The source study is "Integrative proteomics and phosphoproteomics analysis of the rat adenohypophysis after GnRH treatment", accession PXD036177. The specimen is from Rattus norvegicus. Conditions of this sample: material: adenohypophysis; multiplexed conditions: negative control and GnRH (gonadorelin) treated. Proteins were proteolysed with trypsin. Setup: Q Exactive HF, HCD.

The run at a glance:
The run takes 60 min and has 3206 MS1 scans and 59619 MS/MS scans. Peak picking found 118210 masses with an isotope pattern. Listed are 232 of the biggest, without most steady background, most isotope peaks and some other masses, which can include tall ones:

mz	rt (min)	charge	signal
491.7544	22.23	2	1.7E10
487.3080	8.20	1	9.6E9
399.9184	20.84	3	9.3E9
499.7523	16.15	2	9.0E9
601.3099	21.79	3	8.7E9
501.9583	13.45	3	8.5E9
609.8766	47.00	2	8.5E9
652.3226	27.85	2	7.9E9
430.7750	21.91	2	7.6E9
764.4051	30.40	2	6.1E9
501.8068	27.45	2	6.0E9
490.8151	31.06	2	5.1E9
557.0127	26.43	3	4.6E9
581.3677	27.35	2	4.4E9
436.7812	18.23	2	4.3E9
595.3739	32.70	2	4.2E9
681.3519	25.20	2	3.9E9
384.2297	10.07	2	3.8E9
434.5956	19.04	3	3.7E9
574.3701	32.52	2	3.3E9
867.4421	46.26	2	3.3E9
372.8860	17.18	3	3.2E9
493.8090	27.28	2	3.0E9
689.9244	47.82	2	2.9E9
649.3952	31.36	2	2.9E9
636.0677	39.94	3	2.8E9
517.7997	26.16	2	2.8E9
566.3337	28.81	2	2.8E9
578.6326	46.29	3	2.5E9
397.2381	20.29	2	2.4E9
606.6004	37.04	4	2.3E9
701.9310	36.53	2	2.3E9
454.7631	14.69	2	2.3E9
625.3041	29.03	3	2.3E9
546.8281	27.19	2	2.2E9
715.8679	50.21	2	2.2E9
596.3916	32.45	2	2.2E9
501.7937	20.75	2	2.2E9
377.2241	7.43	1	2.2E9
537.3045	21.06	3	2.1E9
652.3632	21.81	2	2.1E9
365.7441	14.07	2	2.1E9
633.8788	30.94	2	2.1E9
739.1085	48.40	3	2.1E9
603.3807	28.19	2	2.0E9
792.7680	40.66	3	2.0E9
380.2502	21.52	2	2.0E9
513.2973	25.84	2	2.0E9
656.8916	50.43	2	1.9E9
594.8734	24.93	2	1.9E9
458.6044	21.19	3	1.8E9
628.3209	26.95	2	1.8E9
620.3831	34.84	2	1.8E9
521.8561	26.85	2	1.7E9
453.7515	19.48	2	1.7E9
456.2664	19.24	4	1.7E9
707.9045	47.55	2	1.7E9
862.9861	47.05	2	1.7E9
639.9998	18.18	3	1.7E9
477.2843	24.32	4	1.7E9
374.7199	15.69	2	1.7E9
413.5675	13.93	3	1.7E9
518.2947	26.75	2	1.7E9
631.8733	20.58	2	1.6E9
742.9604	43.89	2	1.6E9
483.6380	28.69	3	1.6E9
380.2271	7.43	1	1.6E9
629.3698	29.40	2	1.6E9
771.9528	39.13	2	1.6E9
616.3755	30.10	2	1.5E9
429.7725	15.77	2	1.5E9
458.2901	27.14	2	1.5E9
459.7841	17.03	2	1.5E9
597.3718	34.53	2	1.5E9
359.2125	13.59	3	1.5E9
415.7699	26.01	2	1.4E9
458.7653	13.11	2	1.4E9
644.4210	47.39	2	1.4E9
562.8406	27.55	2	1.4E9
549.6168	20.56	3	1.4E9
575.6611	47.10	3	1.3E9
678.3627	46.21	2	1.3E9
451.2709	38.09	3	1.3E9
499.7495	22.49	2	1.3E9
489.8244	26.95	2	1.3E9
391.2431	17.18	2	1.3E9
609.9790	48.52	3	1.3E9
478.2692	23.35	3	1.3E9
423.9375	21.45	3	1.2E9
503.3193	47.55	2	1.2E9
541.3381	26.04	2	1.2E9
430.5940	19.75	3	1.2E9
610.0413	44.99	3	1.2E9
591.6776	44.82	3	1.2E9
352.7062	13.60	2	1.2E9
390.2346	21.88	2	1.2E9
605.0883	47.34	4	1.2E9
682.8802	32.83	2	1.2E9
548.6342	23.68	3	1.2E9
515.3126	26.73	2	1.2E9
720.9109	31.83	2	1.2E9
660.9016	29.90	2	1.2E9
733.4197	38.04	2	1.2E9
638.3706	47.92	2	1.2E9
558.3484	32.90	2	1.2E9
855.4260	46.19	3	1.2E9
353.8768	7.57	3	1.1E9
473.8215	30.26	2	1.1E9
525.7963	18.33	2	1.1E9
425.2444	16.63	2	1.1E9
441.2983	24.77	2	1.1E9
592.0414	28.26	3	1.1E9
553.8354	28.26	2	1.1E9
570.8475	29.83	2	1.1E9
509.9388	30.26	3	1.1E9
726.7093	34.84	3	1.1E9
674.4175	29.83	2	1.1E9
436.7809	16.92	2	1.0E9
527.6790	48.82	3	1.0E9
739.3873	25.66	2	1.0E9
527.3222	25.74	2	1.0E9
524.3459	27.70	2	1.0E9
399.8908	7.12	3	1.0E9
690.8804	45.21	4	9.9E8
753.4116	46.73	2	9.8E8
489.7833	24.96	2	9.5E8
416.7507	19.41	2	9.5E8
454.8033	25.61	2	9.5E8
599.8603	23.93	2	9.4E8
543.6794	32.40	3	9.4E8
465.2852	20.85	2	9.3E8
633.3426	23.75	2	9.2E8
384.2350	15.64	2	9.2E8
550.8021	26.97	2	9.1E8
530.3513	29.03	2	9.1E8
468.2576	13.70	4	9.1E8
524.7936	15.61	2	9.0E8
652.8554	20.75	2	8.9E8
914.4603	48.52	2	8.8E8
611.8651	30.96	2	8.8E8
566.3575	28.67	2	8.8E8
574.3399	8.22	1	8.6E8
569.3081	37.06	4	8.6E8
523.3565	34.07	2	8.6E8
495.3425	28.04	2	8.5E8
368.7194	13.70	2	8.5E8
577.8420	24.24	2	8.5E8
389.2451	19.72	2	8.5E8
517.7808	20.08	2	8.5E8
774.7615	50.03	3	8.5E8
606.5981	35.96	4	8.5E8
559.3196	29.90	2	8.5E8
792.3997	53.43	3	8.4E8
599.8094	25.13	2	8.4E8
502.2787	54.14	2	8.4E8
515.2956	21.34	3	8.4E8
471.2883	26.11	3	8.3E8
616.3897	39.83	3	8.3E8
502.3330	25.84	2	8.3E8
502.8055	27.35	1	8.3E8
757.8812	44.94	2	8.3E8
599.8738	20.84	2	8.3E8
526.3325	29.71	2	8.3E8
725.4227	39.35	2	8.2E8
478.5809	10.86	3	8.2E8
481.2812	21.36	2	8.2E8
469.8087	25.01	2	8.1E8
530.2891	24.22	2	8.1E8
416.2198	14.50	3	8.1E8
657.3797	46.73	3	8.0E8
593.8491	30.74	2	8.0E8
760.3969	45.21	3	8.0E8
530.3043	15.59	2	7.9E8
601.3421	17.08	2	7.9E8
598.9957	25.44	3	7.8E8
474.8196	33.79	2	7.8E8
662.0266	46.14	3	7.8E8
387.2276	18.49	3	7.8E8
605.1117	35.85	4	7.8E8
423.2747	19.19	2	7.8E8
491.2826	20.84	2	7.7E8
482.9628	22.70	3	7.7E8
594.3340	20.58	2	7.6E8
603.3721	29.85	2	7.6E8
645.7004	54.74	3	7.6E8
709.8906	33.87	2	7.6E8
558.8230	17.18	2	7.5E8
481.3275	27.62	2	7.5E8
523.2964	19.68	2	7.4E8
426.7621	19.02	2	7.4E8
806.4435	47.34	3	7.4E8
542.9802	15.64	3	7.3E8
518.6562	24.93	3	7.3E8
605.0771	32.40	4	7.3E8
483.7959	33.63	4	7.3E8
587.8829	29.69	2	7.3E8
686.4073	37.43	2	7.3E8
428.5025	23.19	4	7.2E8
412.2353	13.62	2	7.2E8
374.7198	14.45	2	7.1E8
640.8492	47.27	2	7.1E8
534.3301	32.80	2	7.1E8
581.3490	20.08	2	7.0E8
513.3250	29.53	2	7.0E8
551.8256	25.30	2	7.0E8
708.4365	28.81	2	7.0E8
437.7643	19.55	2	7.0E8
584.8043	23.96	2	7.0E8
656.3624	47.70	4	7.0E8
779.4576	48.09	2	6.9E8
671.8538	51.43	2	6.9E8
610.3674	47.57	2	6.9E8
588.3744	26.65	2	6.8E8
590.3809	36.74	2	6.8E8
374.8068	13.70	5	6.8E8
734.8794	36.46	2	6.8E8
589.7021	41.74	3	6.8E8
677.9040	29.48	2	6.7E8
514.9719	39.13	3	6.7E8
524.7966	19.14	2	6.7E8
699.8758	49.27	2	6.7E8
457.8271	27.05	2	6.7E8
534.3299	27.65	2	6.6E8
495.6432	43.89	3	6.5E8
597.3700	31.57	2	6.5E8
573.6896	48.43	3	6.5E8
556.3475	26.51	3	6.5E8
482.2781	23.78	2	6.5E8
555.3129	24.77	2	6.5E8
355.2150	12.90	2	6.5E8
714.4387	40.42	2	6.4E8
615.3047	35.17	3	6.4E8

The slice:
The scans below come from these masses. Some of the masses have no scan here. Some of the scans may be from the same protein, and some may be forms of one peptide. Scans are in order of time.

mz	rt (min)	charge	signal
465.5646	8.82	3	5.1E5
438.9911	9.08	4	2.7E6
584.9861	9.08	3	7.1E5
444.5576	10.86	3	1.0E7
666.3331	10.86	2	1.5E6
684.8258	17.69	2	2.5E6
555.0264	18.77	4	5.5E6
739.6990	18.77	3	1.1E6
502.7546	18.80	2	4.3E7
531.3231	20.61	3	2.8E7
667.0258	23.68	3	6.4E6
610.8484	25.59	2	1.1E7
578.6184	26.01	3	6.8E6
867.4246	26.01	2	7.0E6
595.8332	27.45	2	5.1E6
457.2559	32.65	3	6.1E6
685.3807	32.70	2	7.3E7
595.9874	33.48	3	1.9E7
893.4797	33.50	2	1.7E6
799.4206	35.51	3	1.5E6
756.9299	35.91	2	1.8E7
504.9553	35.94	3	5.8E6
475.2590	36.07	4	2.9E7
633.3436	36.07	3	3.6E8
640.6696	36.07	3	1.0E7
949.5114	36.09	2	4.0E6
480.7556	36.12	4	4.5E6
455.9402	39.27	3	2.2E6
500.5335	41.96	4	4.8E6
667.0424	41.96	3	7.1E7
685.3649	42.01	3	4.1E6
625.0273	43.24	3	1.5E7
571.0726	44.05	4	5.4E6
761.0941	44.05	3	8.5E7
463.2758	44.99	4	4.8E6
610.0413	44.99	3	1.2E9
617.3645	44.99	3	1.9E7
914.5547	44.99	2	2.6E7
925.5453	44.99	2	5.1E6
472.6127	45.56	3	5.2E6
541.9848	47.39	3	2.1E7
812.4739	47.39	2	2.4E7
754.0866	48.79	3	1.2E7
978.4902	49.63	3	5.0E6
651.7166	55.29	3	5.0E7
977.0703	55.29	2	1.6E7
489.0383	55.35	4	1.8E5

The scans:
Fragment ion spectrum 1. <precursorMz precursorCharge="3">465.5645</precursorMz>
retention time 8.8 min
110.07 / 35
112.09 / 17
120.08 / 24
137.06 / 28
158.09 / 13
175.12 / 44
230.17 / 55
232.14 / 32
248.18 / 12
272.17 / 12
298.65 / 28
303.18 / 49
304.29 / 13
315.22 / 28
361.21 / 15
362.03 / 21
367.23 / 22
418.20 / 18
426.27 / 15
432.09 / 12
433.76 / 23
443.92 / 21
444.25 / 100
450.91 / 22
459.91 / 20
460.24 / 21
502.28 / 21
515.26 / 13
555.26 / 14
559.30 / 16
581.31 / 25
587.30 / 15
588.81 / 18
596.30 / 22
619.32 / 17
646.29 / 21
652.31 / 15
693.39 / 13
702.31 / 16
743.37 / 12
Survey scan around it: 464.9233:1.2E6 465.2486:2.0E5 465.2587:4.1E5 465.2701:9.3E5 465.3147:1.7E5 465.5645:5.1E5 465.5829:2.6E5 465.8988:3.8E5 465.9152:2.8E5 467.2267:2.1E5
Assigned peaks: -
Possible sequences: unidentified

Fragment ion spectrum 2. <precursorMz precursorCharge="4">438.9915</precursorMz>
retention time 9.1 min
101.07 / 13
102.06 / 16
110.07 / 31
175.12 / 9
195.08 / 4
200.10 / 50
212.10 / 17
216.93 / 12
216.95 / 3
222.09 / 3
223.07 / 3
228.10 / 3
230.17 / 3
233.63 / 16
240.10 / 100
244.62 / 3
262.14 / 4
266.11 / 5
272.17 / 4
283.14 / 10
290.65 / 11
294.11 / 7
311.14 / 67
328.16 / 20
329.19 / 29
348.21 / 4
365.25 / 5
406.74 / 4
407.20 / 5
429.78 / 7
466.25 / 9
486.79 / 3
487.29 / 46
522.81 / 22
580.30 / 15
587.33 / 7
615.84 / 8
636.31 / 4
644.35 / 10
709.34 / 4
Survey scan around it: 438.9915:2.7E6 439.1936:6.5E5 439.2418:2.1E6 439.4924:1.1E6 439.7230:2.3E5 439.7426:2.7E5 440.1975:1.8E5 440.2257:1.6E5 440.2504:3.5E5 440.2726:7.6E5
Assigned peaks: {"175.12": "y1", "272.17": "y2", "329.19": "y3", "466.25": "y4", "233.63": "y4++", "262.14": "y5++", "580.30": "y6", "290.65": "y6++", "709.34": "y7", "365.25": "b3++", "429.78": "b4++", "487.29": "b5++", "522.81": "b6++", "587.33": "b7++", "615.84": "b8++", "644.35": "b9++", "102.06": "E immonium", "110.07": "H immonium", "230.17": "whole tag"}
Possible sequences:
  (+229.16)-K(+229.16)AAEDAEGGHGPR: 0.99
From: PNN interacting serine and arginine rich protein (Pnisr, F1MAQ8)

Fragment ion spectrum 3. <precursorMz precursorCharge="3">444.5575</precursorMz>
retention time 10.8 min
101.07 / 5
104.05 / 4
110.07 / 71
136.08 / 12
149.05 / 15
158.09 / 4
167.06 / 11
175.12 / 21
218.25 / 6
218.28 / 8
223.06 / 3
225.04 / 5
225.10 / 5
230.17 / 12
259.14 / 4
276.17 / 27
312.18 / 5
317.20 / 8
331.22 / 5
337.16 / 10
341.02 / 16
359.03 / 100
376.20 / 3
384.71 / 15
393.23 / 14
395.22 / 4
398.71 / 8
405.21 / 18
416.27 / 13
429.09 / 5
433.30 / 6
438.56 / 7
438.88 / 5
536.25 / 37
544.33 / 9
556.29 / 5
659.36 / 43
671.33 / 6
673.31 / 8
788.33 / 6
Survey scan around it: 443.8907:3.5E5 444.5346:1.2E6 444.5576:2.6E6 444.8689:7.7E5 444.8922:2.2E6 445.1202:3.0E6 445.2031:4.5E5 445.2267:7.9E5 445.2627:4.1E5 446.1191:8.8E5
Assigned peaks: {"175.12": "y1", "276.17": "y2", "405.21": "y3", "536.25": "y4", "673.31": "y5", "337.16": "y5++", "788.33": "y6", "317.20": "b1", "416.27": "b2", "544.33": "b3", "659.36": "b4", "398.71": "b5++", "158.09": "y1-NH3", "259.14": "y2-NH3", "438.56": "parent-H2O+++", "438.88": "parent-NH3+++", "101.07": "Q immonium", "104.05": "M immonium", "110.07": "H immonium", "230.17": "whole tag"}
Possible sequences:
  (+229.16)-SVQDHMETR: 0.99
From: Tyrosine-protein kinase BAZ1B (Baz1b, A6J0E2)

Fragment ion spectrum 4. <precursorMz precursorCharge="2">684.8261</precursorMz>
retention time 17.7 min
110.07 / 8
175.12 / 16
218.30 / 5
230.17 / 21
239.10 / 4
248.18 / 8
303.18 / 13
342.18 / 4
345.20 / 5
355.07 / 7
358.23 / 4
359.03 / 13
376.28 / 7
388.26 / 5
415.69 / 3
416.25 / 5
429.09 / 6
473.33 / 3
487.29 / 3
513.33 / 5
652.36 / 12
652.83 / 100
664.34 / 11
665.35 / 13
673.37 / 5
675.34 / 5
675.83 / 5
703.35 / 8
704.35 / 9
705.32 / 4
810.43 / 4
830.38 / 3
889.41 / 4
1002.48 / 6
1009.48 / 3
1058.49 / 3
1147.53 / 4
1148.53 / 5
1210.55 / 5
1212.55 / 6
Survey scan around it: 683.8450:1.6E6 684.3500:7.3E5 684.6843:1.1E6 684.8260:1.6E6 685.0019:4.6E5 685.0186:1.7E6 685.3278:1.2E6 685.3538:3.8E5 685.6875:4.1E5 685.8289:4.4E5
Assigned peaks: {"175.12": "y1", "303.18": "y2", "416.25": "b1", "487.29": "b2", "703.35": "b4-H2O", "1002.48": "b7-CH4SO", "388.26": "a1", "652.83": "parent-CH4SO++", "675.83": "parent-H2O++", "230.17": "whole tag"}
Possible sequences:
  (+229.16)-WASM(+15.99)SEEQR: 0.99
From: Tyrosine-protein kinase BAZ1B (Baz1b, A6J0E2)

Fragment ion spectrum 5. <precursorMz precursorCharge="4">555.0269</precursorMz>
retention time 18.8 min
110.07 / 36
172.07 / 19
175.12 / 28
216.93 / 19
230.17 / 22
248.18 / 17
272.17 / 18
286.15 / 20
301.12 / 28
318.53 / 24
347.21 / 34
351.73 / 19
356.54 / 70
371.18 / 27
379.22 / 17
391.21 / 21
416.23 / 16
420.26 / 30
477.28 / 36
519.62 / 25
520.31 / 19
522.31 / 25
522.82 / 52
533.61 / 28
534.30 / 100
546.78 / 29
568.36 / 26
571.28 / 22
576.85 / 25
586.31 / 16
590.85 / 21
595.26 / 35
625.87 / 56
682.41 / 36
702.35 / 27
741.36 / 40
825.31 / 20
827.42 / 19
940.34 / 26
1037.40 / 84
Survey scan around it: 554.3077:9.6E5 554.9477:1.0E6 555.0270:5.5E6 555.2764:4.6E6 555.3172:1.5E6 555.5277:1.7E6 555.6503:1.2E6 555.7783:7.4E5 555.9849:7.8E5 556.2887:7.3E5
Assigned peaks: {"175.12": "y1", "272.17": "y2", "595.26": "y4", "940.34": "y7", "1037.40": "y8", "351.73": "b2++", "420.26": "b3++", "477.28": "b4++", "318.53": "b4+++", "534.30": "b5++", "356.54": "b5+++", "590.85": "b6++", "110.07": "H immonium", "230.17": "whole tag"}
Possible sequences:
  (+229.16)-K(+229.16)DHNNLPDDDYC(+57.02)PR: 0.99
From: Tyrosine-protein kinase BAZ1B (Baz1b, A6J0E2)

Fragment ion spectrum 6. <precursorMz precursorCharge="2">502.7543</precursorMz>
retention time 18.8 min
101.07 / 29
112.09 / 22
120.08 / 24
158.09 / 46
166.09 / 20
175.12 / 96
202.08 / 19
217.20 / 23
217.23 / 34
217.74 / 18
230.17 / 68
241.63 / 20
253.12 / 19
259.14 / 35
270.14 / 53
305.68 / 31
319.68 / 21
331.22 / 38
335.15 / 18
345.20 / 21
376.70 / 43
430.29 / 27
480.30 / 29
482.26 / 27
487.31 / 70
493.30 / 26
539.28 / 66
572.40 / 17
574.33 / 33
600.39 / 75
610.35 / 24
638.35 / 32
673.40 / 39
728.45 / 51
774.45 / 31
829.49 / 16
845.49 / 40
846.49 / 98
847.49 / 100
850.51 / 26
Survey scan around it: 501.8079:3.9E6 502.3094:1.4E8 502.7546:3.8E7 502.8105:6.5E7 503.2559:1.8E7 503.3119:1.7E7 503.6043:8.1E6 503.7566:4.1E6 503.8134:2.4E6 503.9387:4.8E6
Assigned peaks: {"166.09": "y1", "253.12": "y2", "345.20": "b1", "482.26": "b2", "539.28": "b3", "638.35": "b4", "319.68": "b4++", "376.70": "b5++", "610.35": "a4", "120.08": "F immonium", "230.17": "whole tag"}
Possible sequences:
  (+229.16)-DHGVNSF: 0.99
From: Dihydropyrimidinase-related protein 2 (Dpysl2, P47942)

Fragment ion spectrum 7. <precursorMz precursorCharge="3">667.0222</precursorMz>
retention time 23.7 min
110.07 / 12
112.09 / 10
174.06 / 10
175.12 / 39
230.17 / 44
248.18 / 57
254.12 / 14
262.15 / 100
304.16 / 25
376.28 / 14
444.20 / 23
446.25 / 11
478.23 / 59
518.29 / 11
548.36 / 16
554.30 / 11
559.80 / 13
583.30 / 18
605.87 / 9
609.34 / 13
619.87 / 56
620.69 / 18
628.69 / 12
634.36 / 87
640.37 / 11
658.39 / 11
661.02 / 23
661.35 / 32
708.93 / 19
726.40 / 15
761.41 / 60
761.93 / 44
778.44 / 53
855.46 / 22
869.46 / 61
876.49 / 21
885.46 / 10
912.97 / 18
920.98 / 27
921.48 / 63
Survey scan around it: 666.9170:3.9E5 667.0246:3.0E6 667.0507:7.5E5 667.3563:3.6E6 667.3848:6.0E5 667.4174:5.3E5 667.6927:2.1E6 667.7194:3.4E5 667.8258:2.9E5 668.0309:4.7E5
Assigned peaks: {"175.12": "y1", "262.15": "y2", "478.23": "y4", "559.80": "y8++", "609.34": "y9++", "778.44": "y12++", "174.06": "b1", "444.20": "b3", "619.87": "b8++", "869.46": "b13++", "912.97": "b14++", "661.02": "parent-H2O+++", "661.35": "parent-NH3+++", "112.09": "R-NH3 immonium", "230.17": "whole tag"}
Possible sequences:
  (+42.01)-MNRPIQVK(+229.16)PADSESR: 0.90
From: CUGBP Elav-like family member 3 (Celf3, A0A8I6AGJ7)

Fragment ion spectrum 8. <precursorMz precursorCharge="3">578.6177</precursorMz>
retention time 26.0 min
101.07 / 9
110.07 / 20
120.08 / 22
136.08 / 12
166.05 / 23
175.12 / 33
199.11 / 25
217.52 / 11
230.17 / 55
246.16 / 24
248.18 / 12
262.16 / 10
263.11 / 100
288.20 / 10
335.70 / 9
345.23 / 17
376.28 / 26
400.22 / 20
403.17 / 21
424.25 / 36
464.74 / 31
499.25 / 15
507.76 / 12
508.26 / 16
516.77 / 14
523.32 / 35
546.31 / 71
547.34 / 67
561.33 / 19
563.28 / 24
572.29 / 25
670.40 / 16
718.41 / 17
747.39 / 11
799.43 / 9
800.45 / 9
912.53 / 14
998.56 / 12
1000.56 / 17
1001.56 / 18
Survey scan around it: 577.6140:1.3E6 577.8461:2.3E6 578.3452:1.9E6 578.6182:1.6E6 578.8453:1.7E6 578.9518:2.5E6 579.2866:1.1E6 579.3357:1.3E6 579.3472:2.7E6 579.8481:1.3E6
Assigned peaks: {"166.05": "y1", "263.11": "y2", "424.25": "b2", "523.32": "b3", "262.16": "b3++", "335.70": "b4++", "799.43": "b5", "400.22": "b5++", "464.74": "b6++", "508.26": "b7++", "572.29": "b8++", "199.11": "y2-CH4SO", "403.17": "y4-H2O", "499.25": "b7-H2O++", "563.28": "b8-H2O++", "101.07": "Q immonium", "110.07": "H immonium", "120.08": "F immonium", "230.17": "whole tag"}
Possible sequences:
  (+229.16)-GHVFEESQVAGTPM(+15.99): 0.98
From: Elongation factor 2 (Eef2, P05197)

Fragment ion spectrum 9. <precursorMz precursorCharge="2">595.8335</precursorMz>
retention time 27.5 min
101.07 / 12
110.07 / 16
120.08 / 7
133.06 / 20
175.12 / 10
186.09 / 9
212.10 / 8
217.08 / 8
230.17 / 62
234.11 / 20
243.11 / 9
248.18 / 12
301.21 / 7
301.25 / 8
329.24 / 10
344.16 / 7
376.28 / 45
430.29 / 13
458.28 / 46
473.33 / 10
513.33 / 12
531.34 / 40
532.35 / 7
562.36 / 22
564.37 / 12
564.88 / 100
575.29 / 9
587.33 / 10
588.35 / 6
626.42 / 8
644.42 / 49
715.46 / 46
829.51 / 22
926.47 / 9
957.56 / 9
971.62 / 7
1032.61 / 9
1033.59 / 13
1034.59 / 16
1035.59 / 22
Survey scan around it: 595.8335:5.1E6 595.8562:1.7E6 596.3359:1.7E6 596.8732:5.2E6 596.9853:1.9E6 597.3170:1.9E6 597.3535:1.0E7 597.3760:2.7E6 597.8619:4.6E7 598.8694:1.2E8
Assigned peaks: {"133.06": "y1", "234.11": "y2", "430.29": "b2", "531.34": "b3", "644.42": "b4", "715.46": "b5", "829.51": "b6", "957.56": "b7", "217.08": "y2-NH3", "344.16": "y3-H2O", "513.33": "b3-H2O", "101.07": "Q immonium", "230.17": "whole tag"}
Possible sequences:
  (+229.16)-SITIANQTN: 0.99
From: Dihydropyrimidinase-related protein 2 (Dpysl2, P47942)

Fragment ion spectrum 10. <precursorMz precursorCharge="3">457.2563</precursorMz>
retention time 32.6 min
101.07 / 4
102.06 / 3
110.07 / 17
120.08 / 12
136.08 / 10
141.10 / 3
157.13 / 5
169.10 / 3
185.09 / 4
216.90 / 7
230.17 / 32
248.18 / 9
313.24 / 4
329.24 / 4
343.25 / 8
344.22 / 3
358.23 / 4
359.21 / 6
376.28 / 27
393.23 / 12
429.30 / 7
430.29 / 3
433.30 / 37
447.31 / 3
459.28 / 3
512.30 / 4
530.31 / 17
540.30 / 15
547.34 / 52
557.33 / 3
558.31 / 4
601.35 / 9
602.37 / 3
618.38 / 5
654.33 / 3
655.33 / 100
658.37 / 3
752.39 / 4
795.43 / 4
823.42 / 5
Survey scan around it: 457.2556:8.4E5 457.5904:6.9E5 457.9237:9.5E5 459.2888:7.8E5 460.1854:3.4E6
Assigned peaks: {"376.28": "y1", "433.30": "y2", "547.34": "y3", "618.38": "y4", "393.23": "b1", "540.30": "b2", "655.33": "b3", "752.39": "b4", "823.42": "b5", "530.31": "y3-NH3", "601.35": "y4-NH3", "512.30": "a2", "795.43": "a5", "141.10": "int. PA-CO", "169.10": "int. PA", "120.08": "F immonium", "136.08": "Y immonium", "230.17": "whole tag"}
Possible sequences:
  (+229.16)-YFDPANGK(+229.16): 0.99
From: Elongation factor 2 (Eef2, P05197)

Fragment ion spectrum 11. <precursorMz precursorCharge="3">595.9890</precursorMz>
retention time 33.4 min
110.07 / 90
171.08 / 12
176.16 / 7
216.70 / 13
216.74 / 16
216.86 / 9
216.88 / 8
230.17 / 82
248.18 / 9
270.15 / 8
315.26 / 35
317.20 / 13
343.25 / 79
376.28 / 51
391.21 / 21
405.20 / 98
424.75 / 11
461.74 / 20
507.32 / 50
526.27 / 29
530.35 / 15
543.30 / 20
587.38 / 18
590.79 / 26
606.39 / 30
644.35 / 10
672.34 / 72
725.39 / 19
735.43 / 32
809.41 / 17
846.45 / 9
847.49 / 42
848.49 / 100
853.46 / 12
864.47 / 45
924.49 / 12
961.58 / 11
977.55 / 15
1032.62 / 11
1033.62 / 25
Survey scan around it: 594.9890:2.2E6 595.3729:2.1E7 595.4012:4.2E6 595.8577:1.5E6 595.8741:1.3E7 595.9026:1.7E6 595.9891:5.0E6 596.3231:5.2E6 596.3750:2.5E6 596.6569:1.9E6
Assigned peaks: {"376.28": "y1", "507.32": "y2", "606.39": "y3", "735.43": "y4", "864.47": "y5", "977.55": "y6", "317.20": "b1", "543.30": "b3", "672.34": "b4", "405.20": "b5++", "461.74": "b6++", "526.27": "b7++", "590.79": "b8++", "846.45": "y5-H2O", "644.35": "a4", "110.07": "H immonium", "230.17": "whole tag"}
Possible sequences:
  (+229.16)-SPEEHLEEVMK(+229.16): 0.99
From: Tyrosine-protein kinase BAZ1B (Baz1b, A6J0E2)

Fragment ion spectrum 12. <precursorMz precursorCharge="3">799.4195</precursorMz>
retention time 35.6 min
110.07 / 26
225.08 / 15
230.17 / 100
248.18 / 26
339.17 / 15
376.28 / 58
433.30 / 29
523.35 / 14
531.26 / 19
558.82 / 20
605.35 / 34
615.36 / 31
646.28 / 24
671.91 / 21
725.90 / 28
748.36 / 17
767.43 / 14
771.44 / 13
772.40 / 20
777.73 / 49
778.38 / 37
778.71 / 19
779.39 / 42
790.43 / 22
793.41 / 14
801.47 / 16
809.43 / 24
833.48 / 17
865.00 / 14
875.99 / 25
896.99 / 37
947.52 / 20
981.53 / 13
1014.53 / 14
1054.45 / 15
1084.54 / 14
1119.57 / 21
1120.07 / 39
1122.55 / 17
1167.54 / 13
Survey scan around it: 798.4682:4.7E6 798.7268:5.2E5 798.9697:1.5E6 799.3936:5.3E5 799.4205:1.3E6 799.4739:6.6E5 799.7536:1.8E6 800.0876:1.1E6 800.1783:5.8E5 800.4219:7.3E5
Assigned peaks: {"376.28": "y1", "779.39": "y4", "1054.45": "y6", "1167.54": "y7", "875.99": "y10++", "531.26": "b3", "646.28": "b4", "558.82": "b6++", "615.36": "b7++", "671.91": "b8++", "809.43": "b10++", "793.41": "parent-H2O+++", "230.17": "whole tag"}
Possible sequences:
  (+229.16)-GEDDK(+229.16)LILC(+57.02)DEC(+57.02)NK(+229.16): 0.99
From: Tyrosine-protein kinase BAZ1B (Baz1b, A6J0E2)

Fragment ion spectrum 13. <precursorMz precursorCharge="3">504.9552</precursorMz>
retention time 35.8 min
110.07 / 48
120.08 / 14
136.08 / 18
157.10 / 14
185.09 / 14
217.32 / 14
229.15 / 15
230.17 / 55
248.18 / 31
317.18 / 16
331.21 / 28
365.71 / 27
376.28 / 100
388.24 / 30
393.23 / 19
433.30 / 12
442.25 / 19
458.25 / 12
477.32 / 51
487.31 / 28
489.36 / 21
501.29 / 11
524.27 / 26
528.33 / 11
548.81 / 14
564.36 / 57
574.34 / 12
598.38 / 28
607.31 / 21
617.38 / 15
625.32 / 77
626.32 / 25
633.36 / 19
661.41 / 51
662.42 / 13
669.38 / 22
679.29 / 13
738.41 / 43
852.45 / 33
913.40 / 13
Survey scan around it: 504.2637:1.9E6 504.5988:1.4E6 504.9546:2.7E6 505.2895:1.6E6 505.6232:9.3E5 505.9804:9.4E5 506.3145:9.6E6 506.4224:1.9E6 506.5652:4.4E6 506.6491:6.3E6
Assigned peaks: {"376.28": "y1", "477.32": "y2", "564.36": "y3", "661.41": "y4", "331.21": "y4++", "393.23": "b1", "524.27": "b2", "625.32": "b3", "738.41": "b4", "852.45": "b5", "607.31": "b3-H2O", "157.10": "int. PS-CO", "185.09": "int. PS", "136.08": "Y immonium", "230.17": "whole tag"}
Possible sequences:
  (+229.16)-YMTLNPSTK(+229.16): 0.99
From: Tyrosine-protein kinase BAZ1B (Baz1b, A6J0E2)

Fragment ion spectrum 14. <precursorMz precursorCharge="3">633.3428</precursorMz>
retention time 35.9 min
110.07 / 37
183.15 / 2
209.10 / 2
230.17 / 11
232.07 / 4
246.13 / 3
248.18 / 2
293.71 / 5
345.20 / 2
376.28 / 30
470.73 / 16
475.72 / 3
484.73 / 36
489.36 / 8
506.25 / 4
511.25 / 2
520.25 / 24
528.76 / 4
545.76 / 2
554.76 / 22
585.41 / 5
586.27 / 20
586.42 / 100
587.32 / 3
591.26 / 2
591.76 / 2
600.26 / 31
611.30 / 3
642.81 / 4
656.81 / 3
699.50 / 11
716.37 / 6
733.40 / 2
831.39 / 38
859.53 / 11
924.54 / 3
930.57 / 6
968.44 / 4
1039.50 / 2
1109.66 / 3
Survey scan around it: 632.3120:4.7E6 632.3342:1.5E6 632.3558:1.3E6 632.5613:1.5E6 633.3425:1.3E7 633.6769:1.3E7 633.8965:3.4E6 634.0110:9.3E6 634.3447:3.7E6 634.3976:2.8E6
Assigned peaks: {"376.28": "y1", "489.36": "y2", "586.42": "y3", "293.71": "y3++", "699.50": "y4", "859.53": "y5", "930.57": "y6", "345.20": "b1", "587.32": "b3", "716.37": "b4", "831.39": "b5", "968.44": "b6", "484.73": "b6++", "1039.50": "b7", "520.25": "b7++", "600.26": "b8++", "656.81": "b9++", "475.72": "b6-H2O++", "511.25": "b7-H2O++", "591.26": "b8-H2O++", "209.10": "int. HA", "232.07": "int. AC(+57.02)", "110.07": "H immonium", "230.17": "whole tag"}
Possible sequences:
  (+229.16)-DLEEDHAC(+57.02)IPIK(+229.16): 0.99
From: Elongation factor 2 (Eef2, P05197)

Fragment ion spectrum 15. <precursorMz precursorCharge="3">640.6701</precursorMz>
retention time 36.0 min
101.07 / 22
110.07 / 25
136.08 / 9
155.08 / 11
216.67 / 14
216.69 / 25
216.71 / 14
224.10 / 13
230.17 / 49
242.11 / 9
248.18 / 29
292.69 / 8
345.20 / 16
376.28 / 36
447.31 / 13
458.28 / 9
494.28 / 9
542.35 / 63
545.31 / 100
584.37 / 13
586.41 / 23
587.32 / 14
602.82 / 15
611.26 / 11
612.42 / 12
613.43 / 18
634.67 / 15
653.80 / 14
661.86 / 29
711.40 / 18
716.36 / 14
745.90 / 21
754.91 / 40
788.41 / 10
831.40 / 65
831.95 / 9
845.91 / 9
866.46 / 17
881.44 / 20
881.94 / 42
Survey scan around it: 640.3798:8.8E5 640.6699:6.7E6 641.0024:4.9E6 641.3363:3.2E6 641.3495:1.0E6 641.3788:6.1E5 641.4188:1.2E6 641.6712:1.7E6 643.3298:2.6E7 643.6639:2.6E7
Assigned peaks: -
Possible sequences: no peptide assigned

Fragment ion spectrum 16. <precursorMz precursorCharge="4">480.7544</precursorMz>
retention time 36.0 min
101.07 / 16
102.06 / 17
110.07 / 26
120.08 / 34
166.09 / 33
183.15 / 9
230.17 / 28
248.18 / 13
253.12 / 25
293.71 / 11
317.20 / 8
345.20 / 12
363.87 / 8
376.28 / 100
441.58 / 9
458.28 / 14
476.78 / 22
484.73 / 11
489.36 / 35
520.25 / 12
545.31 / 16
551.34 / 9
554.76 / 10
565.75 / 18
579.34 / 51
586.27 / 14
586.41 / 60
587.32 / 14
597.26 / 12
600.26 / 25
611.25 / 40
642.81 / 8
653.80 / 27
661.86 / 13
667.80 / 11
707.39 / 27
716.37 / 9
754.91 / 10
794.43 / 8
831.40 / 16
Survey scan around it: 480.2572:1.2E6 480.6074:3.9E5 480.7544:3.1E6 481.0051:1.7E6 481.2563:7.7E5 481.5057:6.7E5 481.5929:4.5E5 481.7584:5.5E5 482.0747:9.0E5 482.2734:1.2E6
Assigned peaks: -
Possible sequences: not identified

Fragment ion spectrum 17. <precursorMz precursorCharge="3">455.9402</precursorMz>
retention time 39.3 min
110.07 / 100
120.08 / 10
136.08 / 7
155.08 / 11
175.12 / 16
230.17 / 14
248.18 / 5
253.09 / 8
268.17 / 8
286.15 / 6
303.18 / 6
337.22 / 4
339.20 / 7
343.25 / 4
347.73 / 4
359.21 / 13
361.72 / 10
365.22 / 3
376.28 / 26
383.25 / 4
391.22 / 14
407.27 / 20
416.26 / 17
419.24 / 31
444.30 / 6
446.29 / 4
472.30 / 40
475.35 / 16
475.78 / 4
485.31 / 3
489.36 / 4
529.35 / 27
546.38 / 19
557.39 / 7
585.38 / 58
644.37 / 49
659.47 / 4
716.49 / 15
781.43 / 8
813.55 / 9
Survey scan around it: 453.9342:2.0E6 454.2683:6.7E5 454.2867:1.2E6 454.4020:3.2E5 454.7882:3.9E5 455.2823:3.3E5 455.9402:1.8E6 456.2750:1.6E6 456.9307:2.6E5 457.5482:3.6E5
Assigned peaks: {"175.12": "y1", "303.18": "y2", "416.26": "y3", "529.35": "y4", "644.37": "y5", "781.43": "y6", "391.22": "y6++", "359.21": "b1", "472.30": "b2", "585.38": "b3", "361.72": "b4++", "419.24": "b5++", "475.78": "b6++", "286.15": "y2-NH3", "444.30": "a2", "557.39": "a3", "253.09": "int. HD", "110.07": "H immonium", "230.17": "whole tag"}
Possible sequences:
  (+229.16)-ELLHDIIQR: 0.99
From: Tumor necrosis factor alpha-induced protein 8 (Tnfaip8, D4A9G3)

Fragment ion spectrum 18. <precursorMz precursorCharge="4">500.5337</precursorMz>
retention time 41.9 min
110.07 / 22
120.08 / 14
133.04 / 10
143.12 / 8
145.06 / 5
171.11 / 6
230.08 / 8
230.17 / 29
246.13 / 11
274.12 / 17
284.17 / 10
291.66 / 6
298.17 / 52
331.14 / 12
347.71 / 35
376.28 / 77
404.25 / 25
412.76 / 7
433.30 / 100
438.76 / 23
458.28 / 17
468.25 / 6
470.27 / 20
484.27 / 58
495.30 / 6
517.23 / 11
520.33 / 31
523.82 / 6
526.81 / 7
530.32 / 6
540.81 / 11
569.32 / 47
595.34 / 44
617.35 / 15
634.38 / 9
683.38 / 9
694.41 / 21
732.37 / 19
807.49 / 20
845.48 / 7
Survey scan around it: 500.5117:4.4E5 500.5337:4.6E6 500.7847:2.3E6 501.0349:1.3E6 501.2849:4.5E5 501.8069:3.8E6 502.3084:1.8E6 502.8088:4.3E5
Assigned peaks: {"376.28": "y1", "433.30": "y2", "520.33": "y3", "634.38": "y4", "458.28": "b2", "595.34": "b3", "298.17": "b3++", "694.41": "b4", "347.71": "b4++", "807.49": "b5", "404.25": "b5++", "484.27": "b6++", "540.81": "b7++", "569.32": "b8++", "683.38": "b10++", "617.35": "y4-NH3", "732.37": "y5-NH3", "143.12": "int. LG-CO", "145.06": "int. SG", "171.11": "int. LG", "230.08": "int. DN", "246.13": "int. LC(+57.02)-CO", "274.12": "int. LC(+57.02)", "331.14": "int. C(+57.02)LG", "110.07": "H immonium", "133.04": "C(cam) immonium", "230.17": "whole tag"}
Possible sequences:
  (+229.16)-EVHVLC(+57.02)LGLDNSGK(+229.16): 0.99
From: ADP-ribosylation factor-like protein 6 (Arl6, A0ABK0LT77)

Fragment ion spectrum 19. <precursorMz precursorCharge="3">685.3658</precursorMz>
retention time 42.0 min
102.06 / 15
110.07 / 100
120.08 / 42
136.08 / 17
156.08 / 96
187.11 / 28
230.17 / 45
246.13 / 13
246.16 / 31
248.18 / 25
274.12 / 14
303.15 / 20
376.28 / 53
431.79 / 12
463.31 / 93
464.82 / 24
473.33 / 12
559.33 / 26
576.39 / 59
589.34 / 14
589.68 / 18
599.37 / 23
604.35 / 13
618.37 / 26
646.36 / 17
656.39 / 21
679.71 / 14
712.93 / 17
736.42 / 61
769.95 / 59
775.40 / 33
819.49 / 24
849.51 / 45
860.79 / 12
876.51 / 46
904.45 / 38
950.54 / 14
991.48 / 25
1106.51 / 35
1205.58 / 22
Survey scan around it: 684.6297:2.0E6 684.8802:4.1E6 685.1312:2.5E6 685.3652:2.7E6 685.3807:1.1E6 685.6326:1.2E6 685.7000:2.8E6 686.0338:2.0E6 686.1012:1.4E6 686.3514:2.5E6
Assigned peaks: {"376.28": "y1", "463.31": "y2", "576.39": "y3", "736.42": "y4", "849.51": "y5", "559.33": "b3", "646.36": "b4", "775.40": "b5", "904.45": "b6", "991.48": "b7", "1106.51": "b8", "1205.58": "b9", "618.37": "a4", "102.06": "E immonium", "230.17": "whole tag"}
Possible sequences:
  (+229.16)-ETVSEESN(+0.98)VLC(+57.02)LSK(+229.16): 0.98
From: Elongation factor 2 (Eef2, P05197)

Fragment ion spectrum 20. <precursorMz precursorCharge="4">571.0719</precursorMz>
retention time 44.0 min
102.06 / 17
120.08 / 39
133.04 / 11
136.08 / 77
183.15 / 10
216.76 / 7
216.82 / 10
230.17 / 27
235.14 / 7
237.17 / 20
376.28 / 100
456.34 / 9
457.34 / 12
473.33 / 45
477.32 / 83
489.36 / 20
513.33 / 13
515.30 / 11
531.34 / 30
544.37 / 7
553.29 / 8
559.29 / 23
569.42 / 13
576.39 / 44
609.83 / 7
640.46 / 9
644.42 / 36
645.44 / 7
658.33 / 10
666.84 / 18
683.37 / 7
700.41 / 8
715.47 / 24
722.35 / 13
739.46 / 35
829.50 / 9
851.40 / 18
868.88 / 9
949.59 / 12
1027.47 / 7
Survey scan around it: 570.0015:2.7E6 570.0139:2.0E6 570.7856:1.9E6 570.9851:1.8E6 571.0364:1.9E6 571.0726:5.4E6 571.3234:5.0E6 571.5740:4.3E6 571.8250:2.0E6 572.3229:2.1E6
Against scan 9, this peptide measures about 1090.61 Da heavier. The peaks in common include scan 9's b3, b4 and b6.
Assigned peaks: {"376.28": "y1", "477.32": "y2", "576.39": "y3", "739.46": "y4", "949.59": "y6", "531.34": "b3", "644.42": "b4", "829.50": "b6", "513.33": "b3-H2O", "133.04": "C(cam) immonium", "136.08": "Y immonium", "230.17": "whole tag"}
Possible sequences:
  (+229.16)-SITIANQTNC(+57.02)PLYVTK(+229.16): 0.99
From: Dihydropyrimidinase-related protein 2 (Dpysl2, P47942)

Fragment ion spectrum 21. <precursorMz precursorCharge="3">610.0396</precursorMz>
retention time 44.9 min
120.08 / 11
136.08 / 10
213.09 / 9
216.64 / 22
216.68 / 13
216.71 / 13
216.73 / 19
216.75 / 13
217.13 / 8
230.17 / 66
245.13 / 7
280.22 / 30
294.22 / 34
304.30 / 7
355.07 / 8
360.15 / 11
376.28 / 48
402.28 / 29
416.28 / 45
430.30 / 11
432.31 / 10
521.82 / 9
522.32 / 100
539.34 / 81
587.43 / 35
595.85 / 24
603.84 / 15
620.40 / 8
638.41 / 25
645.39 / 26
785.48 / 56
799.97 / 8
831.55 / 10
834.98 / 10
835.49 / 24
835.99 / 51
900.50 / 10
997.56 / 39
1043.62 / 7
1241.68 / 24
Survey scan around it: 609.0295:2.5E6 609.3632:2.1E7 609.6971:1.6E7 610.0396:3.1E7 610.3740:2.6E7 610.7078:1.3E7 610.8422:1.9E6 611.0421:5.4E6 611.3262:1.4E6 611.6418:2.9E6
Assigned peaks: {"376.28": "y1", "539.34": "y2", "638.41": "y3", "785.48": "y4", "900.50": "y5", "997.56": "y6", "1241.68": "y8", "587.43": "b1", "294.22": "b1++", "831.55": "b3", "416.28": "b3++", "1043.62": "b5", "522.32": "b5++", "595.85": "b6++", "645.39": "b7++", "213.09": "int. PD", "217.13": "int. PF-CO", "245.13": "int. PF", "360.15": "int. FPD", "120.08": "F immonium", "136.08": "Y immonium", "230.17": "whole tag"}
Possible sequences:
  (+229.16)-K(+229.16)PFPDFVYK(+229.16): 0.99
From: Dihydropyrimidinase-related protein 2 (Dpysl2, P47942)

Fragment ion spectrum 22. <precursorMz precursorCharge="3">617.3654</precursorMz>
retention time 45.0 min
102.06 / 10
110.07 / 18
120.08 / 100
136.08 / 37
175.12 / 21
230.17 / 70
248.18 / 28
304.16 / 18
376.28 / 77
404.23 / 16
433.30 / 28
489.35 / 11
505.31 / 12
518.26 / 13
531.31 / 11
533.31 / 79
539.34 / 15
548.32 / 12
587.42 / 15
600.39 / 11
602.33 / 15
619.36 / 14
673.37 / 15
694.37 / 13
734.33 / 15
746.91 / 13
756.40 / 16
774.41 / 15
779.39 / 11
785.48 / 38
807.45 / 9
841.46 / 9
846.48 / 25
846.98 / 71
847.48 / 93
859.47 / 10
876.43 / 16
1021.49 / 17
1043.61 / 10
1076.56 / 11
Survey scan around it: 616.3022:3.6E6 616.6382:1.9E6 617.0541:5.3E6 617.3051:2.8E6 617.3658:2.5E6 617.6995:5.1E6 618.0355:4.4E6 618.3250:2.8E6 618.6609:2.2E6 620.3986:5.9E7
Against scan 21, the neutral mass is about 21.98 Da heavier. Shared peaks include that scan's y1, y2 and y4. Moved by the same mass, divided by the ion's charge: scan 21's b5++ to 533.31.
Assigned peaks: {"376.28": "y1", "539.34": "y2", "785.48": "y4", "533.31": "b5++", "120.08": "F immonium", "136.08": "Y immonium", "230.17": "whole tag"}
Possible sequences:
  (+229.16)-K(+229.16)PFPDFVYK(+229.16) with a sodium ion in place of a proton (+21.982 Da); the site is not settled: 0.90
From: Dihydropyrimidinase-related protein 2 (Dpysl2, P47942)

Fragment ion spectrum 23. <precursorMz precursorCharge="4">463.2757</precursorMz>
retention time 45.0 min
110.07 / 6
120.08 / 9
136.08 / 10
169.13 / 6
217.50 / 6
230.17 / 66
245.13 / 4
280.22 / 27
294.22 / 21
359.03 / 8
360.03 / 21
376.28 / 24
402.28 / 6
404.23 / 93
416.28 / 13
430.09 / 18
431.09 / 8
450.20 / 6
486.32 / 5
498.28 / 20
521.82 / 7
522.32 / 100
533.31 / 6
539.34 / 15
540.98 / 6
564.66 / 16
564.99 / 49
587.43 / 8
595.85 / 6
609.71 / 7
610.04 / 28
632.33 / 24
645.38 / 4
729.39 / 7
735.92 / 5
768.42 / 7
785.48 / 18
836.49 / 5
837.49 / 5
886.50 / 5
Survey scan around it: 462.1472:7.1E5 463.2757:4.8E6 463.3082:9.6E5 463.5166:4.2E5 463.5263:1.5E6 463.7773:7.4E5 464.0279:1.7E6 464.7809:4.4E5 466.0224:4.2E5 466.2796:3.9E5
The same neutral mass as scan 22, at another charge and at about the same time. The peaks in common include that scan's b5++, y1, y2 and y4.
Assigned peaks: {"376.28": "y1", "539.34": "y2", "785.48": "y4", "632.33": "y8++", "587.43": "b1", "294.22": "b1++", "416.28": "b3++", "533.31": "b5++", "522.32": "y2-NH3", "729.39": "b8-NH3++", "120.08": "F immonium", "136.08": "Y immonium", "230.17": "whole tag"}
Possible sequences:
  (+229.16)-K(+229.16)PFPDFVYK(+229.16) + a sodium ion in place of a proton (+21.982 Da) (site open): 0.90
From: Dihydropyrimidinase-related protein 2 (Dpysl2, P47942)

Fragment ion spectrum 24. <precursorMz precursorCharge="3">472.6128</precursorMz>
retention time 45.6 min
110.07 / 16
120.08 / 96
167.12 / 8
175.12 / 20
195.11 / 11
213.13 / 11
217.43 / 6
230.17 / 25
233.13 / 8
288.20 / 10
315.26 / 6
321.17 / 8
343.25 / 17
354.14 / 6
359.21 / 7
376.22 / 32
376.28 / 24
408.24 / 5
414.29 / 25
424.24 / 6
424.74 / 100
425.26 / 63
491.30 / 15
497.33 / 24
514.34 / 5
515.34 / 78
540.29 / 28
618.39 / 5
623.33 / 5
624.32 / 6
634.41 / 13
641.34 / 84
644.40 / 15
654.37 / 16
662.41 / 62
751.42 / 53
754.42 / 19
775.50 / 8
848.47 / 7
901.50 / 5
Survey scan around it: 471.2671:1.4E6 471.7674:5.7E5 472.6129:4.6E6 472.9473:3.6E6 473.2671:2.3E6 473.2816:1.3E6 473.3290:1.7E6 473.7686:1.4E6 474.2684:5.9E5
Assigned peaks: {"175.12": "y1", "288.20": "y2", "425.26": "y3", "213.13": "y3++", "540.29": "y4", "641.34": "y5", "321.17": "y5++", "754.42": "y6", "343.25": "b1", "414.29": "b2", "515.34": "b3", "662.41": "b4", "775.50": "b5", "408.24": "y3-NH3", "497.33": "b3-H2O", "644.40": "b4-H2O", "315.26": "a1", "634.41": "a4", "110.07": "H immonium", "120.08": "F immonium", "230.17": "whole tag"}
Possible sequences:
  (+229.16)-IATFITDHIR: 0.99
From: S-formylglutathione hydrolase (Esd, B0BNE5)

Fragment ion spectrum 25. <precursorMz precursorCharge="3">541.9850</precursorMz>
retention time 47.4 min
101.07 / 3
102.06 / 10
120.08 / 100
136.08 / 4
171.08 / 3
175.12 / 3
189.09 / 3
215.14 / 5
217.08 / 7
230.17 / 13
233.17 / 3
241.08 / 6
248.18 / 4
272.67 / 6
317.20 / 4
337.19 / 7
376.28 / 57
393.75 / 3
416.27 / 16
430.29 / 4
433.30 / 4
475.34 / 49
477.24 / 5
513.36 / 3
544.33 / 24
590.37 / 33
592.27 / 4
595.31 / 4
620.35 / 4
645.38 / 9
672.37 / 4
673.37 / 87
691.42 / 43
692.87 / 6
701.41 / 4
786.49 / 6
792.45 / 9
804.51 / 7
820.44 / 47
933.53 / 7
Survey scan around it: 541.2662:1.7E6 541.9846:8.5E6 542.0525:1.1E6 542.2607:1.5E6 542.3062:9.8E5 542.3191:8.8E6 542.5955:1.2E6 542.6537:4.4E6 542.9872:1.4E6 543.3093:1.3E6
Assigned peaks: {"376.28": "y1", "475.34": "y2", "590.37": "y3", "691.42": "y4", "804.51": "y5", "317.20": "b1", "416.27": "b2", "544.33": "b3", "673.37": "b4", "820.44": "b5", "933.53": "b6", "786.49": "y5-H2O", "393.75": "y5-H2O++", "645.38": "a4", "792.45": "a5", "189.09": "int. TD-CO", "215.14": "int. LT", "217.08": "int. TD", "101.07": "Q immonium", "102.06": "E immonium", "120.08": "F immonium", "230.17": "whole tag"}
Possible sequences:
  (+229.16)-SVQEFLTDVK(+229.16): 0.99
From: Tyrosine-protein kinase BAZ1B (Baz1b, A6J0E2)

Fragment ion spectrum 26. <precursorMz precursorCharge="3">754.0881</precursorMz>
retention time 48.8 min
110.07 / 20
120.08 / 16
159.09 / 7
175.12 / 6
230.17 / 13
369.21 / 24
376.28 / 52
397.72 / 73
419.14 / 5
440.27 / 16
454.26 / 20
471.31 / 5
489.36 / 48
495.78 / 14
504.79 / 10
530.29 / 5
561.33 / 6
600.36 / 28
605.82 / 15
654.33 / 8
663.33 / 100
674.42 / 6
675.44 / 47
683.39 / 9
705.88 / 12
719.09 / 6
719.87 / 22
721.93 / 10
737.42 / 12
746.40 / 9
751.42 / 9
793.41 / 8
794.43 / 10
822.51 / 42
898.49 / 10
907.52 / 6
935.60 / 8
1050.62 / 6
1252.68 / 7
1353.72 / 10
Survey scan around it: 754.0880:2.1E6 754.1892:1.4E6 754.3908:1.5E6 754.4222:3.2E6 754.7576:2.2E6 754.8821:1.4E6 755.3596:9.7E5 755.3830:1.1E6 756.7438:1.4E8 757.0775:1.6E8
Assigned peaks: {"376.28": "y1", "489.36": "y2", "675.44": "y3", "822.51": "y4", "935.60": "y5", "1050.62": "y6", "1252.68": "y8", "1353.72": "y9", "471.31": "b3", "600.36": "b4", "737.42": "b5", "369.21": "b5++", "794.43": "b6", "397.72": "b6++", "907.52": "b7", "454.26": "b7++", "504.79": "b8++", "605.82": "b10++", "663.33": "b11++", "719.87": "b12++", "793.41": "b13++", "495.78": "b8-H2O++", "654.33": "b11-H2O++", "419.14": "int. TSDD", "110.07": "H immonium", "120.08": "F immonium", "159.09": "W immonium", "230.17": "whole tag"}
Possible sequences:
  (+229.16)-GALEHGITSDDIFWLK(+229.16): 0.99
From: Thioredoxin reductase 2, mitochondrial (Txnrd2, Q9Z0J5)

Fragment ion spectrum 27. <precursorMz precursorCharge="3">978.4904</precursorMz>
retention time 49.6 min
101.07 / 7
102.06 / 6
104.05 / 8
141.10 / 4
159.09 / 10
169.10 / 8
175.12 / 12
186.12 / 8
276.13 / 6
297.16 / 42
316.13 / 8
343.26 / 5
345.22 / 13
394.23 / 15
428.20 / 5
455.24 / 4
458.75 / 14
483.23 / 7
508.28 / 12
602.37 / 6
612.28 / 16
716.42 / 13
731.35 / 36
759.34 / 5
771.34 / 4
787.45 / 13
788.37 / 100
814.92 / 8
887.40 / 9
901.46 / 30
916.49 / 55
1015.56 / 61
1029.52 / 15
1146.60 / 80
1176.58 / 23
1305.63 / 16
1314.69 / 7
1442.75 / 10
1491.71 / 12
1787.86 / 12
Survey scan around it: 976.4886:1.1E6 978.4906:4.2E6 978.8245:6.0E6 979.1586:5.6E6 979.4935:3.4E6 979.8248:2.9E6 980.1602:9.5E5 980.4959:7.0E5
Assigned peaks: {"175.12": "y1", "345.22": "y3", "731.35": "y6", "788.37": "y7", "901.46": "y8", "1029.52": "y9", "1176.58": "y10", "1305.63": "y11", "1491.71": "y12", "1787.86": "y15", "343.26": "b1", "602.37": "b4", "716.42": "b5", "787.45": "b6", "916.49": "b7", "1015.56": "b8", "1146.60": "b9", "1314.69": "b11", "1442.75": "b12", "771.34": "y7-NH3", "141.10": "int. PA-CO", "169.10": "int. PA", "276.13": "int. FQ", "297.16": "int. PAQ", "316.13": "int. WE", "428.20": "int. MPAQ", "483.23": "int. PAQW", "612.28": "int. PAQWE", "101.07": "Q immonium", "102.06": "E immonium", "104.05": "M immonium", "159.09": "W immonium"}
Possible sequences:
  (+229.16)-ITGTNAEVMPAQWEFQIGPC(+57.02)EGIR: 0.99
From: Glutamine synthetase (Glul, P09606)

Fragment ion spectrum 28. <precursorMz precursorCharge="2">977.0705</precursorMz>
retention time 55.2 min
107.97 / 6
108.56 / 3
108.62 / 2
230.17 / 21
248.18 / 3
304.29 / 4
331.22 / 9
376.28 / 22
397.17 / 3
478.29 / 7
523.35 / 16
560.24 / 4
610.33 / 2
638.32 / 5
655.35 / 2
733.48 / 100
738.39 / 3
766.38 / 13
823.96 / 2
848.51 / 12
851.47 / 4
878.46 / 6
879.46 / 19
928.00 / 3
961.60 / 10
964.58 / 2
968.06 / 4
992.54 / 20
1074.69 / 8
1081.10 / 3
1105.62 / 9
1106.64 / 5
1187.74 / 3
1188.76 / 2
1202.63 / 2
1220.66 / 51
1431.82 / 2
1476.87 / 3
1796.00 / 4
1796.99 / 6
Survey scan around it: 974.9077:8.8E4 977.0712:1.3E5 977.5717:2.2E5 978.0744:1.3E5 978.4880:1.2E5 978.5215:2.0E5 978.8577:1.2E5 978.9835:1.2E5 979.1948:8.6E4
Assigned peaks: {"376.28": "y1", "523.35": "y2", "733.48": "y4", "848.51": "y5", "961.60": "y6", "1074.69": "y7", "331.22": "b1", "478.29": "b2", "638.32": "b3", "766.38": "b4", "879.46": "b5", "992.54": "b6", "1105.62": "b7", "1220.66": "b8", "610.33": "a3", "851.47": "a5", "968.06": "parent-H2O++", "230.17": "whole tag"}
Possible sequences:
  (+229.16)-TFC(+57.02)QLILDPIFK(+229.16): 0.99
From: Elongation factor 2 (Eef2, P05197)

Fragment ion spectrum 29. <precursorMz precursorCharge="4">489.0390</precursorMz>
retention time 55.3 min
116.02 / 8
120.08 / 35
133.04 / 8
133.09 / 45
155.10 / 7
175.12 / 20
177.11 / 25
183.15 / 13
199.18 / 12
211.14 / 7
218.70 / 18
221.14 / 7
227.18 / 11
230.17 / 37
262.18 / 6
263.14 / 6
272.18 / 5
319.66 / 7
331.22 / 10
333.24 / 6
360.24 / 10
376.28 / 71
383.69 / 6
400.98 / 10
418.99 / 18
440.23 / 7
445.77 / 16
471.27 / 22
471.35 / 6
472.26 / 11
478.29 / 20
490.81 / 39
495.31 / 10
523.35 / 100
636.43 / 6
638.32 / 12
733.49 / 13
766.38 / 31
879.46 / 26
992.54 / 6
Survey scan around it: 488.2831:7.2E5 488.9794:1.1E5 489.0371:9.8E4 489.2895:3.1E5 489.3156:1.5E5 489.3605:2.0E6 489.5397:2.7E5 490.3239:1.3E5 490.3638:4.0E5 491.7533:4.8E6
Same neutral mass as scan 28, at another charge and at about the same time. Recurring here: scan 28's b2, b3, b4, b5, b6, y1, y2 and y4.
Assigned peaks: {"376.28": "y1", "523.35": "y2", "262.18": "y2++", "636.43": "y3", "733.49": "y4", "331.22": "b1", "478.29": "b2", "638.32": "b3", "766.38": "b4", "879.46": "b5", "992.54": "b6", "183.15": "int. PI-CO", "199.18": "int. LI-CO", "211.14": "int. PI", "227.18": "int. LI", "120.08": "F immonium", "133.04": "C(cam) immonium", "230.17": "whole tag"}
Possible sequences:
  (+229.16)-TFC(+57.02)QLILDPIFK(+229.16): 0.99
From: Elongation factor 2 (Eef2, P05197)

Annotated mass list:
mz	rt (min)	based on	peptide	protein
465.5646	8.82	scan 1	unlabelled	-
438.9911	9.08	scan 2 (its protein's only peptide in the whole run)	(+229.16)-K(+229.16)AAEDAEGGHGPR	Pnisr (rests on one peptide)
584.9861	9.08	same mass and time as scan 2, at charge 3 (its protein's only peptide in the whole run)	(+229.16)-K(+229.16)AAEDAEGGHGPR	Pnisr (rests on one peptide)
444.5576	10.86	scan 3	(+229.16)-SVQDHMETR	Baz1b
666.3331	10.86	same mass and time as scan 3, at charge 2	(+229.16)-SVQDHMETR	Baz1b
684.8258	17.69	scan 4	(+229.16)-WASM(+15.99)SEEQR	Baz1b
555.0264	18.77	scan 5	(+229.16)-K(+229.16)DHNNLPDDDYC(+57.02)PR	Baz1b
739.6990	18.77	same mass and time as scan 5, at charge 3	(+229.16)-K(+229.16)DHNNLPDDDYC(+57.02)PR	Baz1b
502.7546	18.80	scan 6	(+229.16)-DHGVNSF	Dpysl2
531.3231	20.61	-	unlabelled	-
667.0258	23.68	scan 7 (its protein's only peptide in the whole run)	(+42.01)-MNRPIQVK(+229.16)PADSESR	Celf3 (rests on one peptide)
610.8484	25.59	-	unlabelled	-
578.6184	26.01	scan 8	(+229.16)-GHVFEESQVAGTPM(+15.99)	Eef2
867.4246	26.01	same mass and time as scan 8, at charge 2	(+229.16)-GHVFEESQVAGTPM(+15.99)	Eef2
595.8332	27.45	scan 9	(+229.16)-SITIANQTN	Dpysl2
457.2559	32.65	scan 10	(+229.16)-YFDPANGK(+229.16)	Eef2
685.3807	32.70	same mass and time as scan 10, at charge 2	(+229.16)-YFDPANGK(+229.16)	Eef2
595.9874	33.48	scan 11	(+229.16)-SPEEHLEEVMK(+229.16)	Baz1b
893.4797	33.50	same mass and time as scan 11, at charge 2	(+229.16)-SPEEHLEEVMK(+229.16)	Baz1b
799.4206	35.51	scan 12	(+229.16)-GEDDK(+229.16)LILC(+57.02)DEC(+57.02)NK(+229.16)	Baz1b
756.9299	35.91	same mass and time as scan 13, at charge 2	(+229.16)-YMTLNPSTK(+229.16)	Baz1b
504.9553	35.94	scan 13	(+229.16)-YMTLNPSTK(+229.16)	Baz1b
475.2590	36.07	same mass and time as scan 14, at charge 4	(+229.16)-DLEEDHAC(+57.02)IPIK(+229.16)	Eef2
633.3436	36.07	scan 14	(+229.16)-DLEEDHAC(+57.02)IPIK(+229.16)	Eef2
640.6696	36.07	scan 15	unlabelled	-
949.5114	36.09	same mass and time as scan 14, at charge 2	(+229.16)-DLEEDHAC(+57.02)IPIK(+229.16)	Eef2
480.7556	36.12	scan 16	unlabelled	-
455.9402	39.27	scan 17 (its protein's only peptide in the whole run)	(+229.16)-ELLHDIIQR	Tnfaip8 (rests on one peptide)
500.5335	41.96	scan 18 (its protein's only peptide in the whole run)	(+229.16)-EVHVLC(+57.02)LGLDNSGK(+229.16)	Arl6 (rests on one peptide)
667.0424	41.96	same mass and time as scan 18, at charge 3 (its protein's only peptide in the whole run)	(+229.16)-EVHVLC(+57.02)LGLDNSGK(+229.16)	Arl6 (rests on one peptide)
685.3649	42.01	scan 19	(+229.16)-ETVSEESN(+0.98)VLC(+57.02)LSK(+229.16)	Eef2
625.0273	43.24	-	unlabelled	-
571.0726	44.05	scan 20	(+229.16)-SITIANQTNC(+57.02)PLYVTK(+229.16)	Dpysl2
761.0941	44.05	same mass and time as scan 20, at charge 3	(+229.16)-SITIANQTNC(+57.02)PLYVTK(+229.16)	Dpysl2
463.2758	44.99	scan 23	(+229.16)-K(+229.16)PFPDFVYK(+229.16) with a sodium ion in place of a proton (+21.982 Da) (unlocalised)	Dpysl2
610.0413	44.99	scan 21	(+229.16)-K(+229.16)PFPDFVYK(+229.16)	Dpysl2
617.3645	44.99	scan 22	(+229.16)-K(+229.16)PFPDFVYK(+229.16) with a sodium ion in place of a proton (+21.982 Da); the site is not settled	Dpysl2
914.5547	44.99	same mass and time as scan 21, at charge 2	(+229.16)-K(+229.16)PFPDFVYK(+229.16)	Dpysl2
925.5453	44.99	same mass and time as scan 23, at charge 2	(+229.16)-K(+229.16)PFPDFVYK(+229.16) and a sodium ion in place of a proton (+21.982 Da), position not fixed by the fragments	Dpysl2
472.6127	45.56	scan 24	(+229.16)-IATFITDHIR	Esd
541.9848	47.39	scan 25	(+229.16)-SVQEFLTDVK(+229.16)	Baz1b
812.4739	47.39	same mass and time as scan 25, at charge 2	(+229.16)-SVQEFLTDVK(+229.16)	Baz1b
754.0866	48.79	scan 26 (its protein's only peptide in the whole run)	(+229.16)-GALEHGITSDDIFWLK(+229.16)	Txnrd2 (rests on one peptide)
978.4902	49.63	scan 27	(+229.16)-ITGTNAEVMPAQWEFQIGPC(+57.02)EGIR	Glul
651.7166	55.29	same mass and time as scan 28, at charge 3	(+229.16)-TFC(+57.02)QLILDPIFK(+229.16)	Eef2
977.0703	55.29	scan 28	(+229.16)-TFC(+57.02)QLILDPIFK(+229.16)	Eef2
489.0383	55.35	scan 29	(+229.16)-TFC(+57.02)QLILDPIFK(+229.16)	Eef2

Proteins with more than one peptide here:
- Scans 3, 4, 5, 11, 12, 13 and 25: 7 peptides of Tyrosine-protein kinase BAZ1B (Baz1b, A6J0E2). These scans cover residues 297-305, 360-370, 533-541, 759-767, 940-953, 1191-1204 and 1393-1402 of its 1476 residues.
- Scans 6, 9, 20, 21, 22 and 23: 4 peptides of Dihydropyrimidinase-related protein 2 (Dpysl2, P47942). These scans cover residues 158-164, 239-254 and 472-480 of its 572 residues.
- Scans 8, 10, 14, 19, 28 and 29: 5 peptides of Elongation factor 2 (Eef2, P05197). These scans cover residues 265-272, 288-299, 560-571, 581-594 and 768-781 of its 858 residues.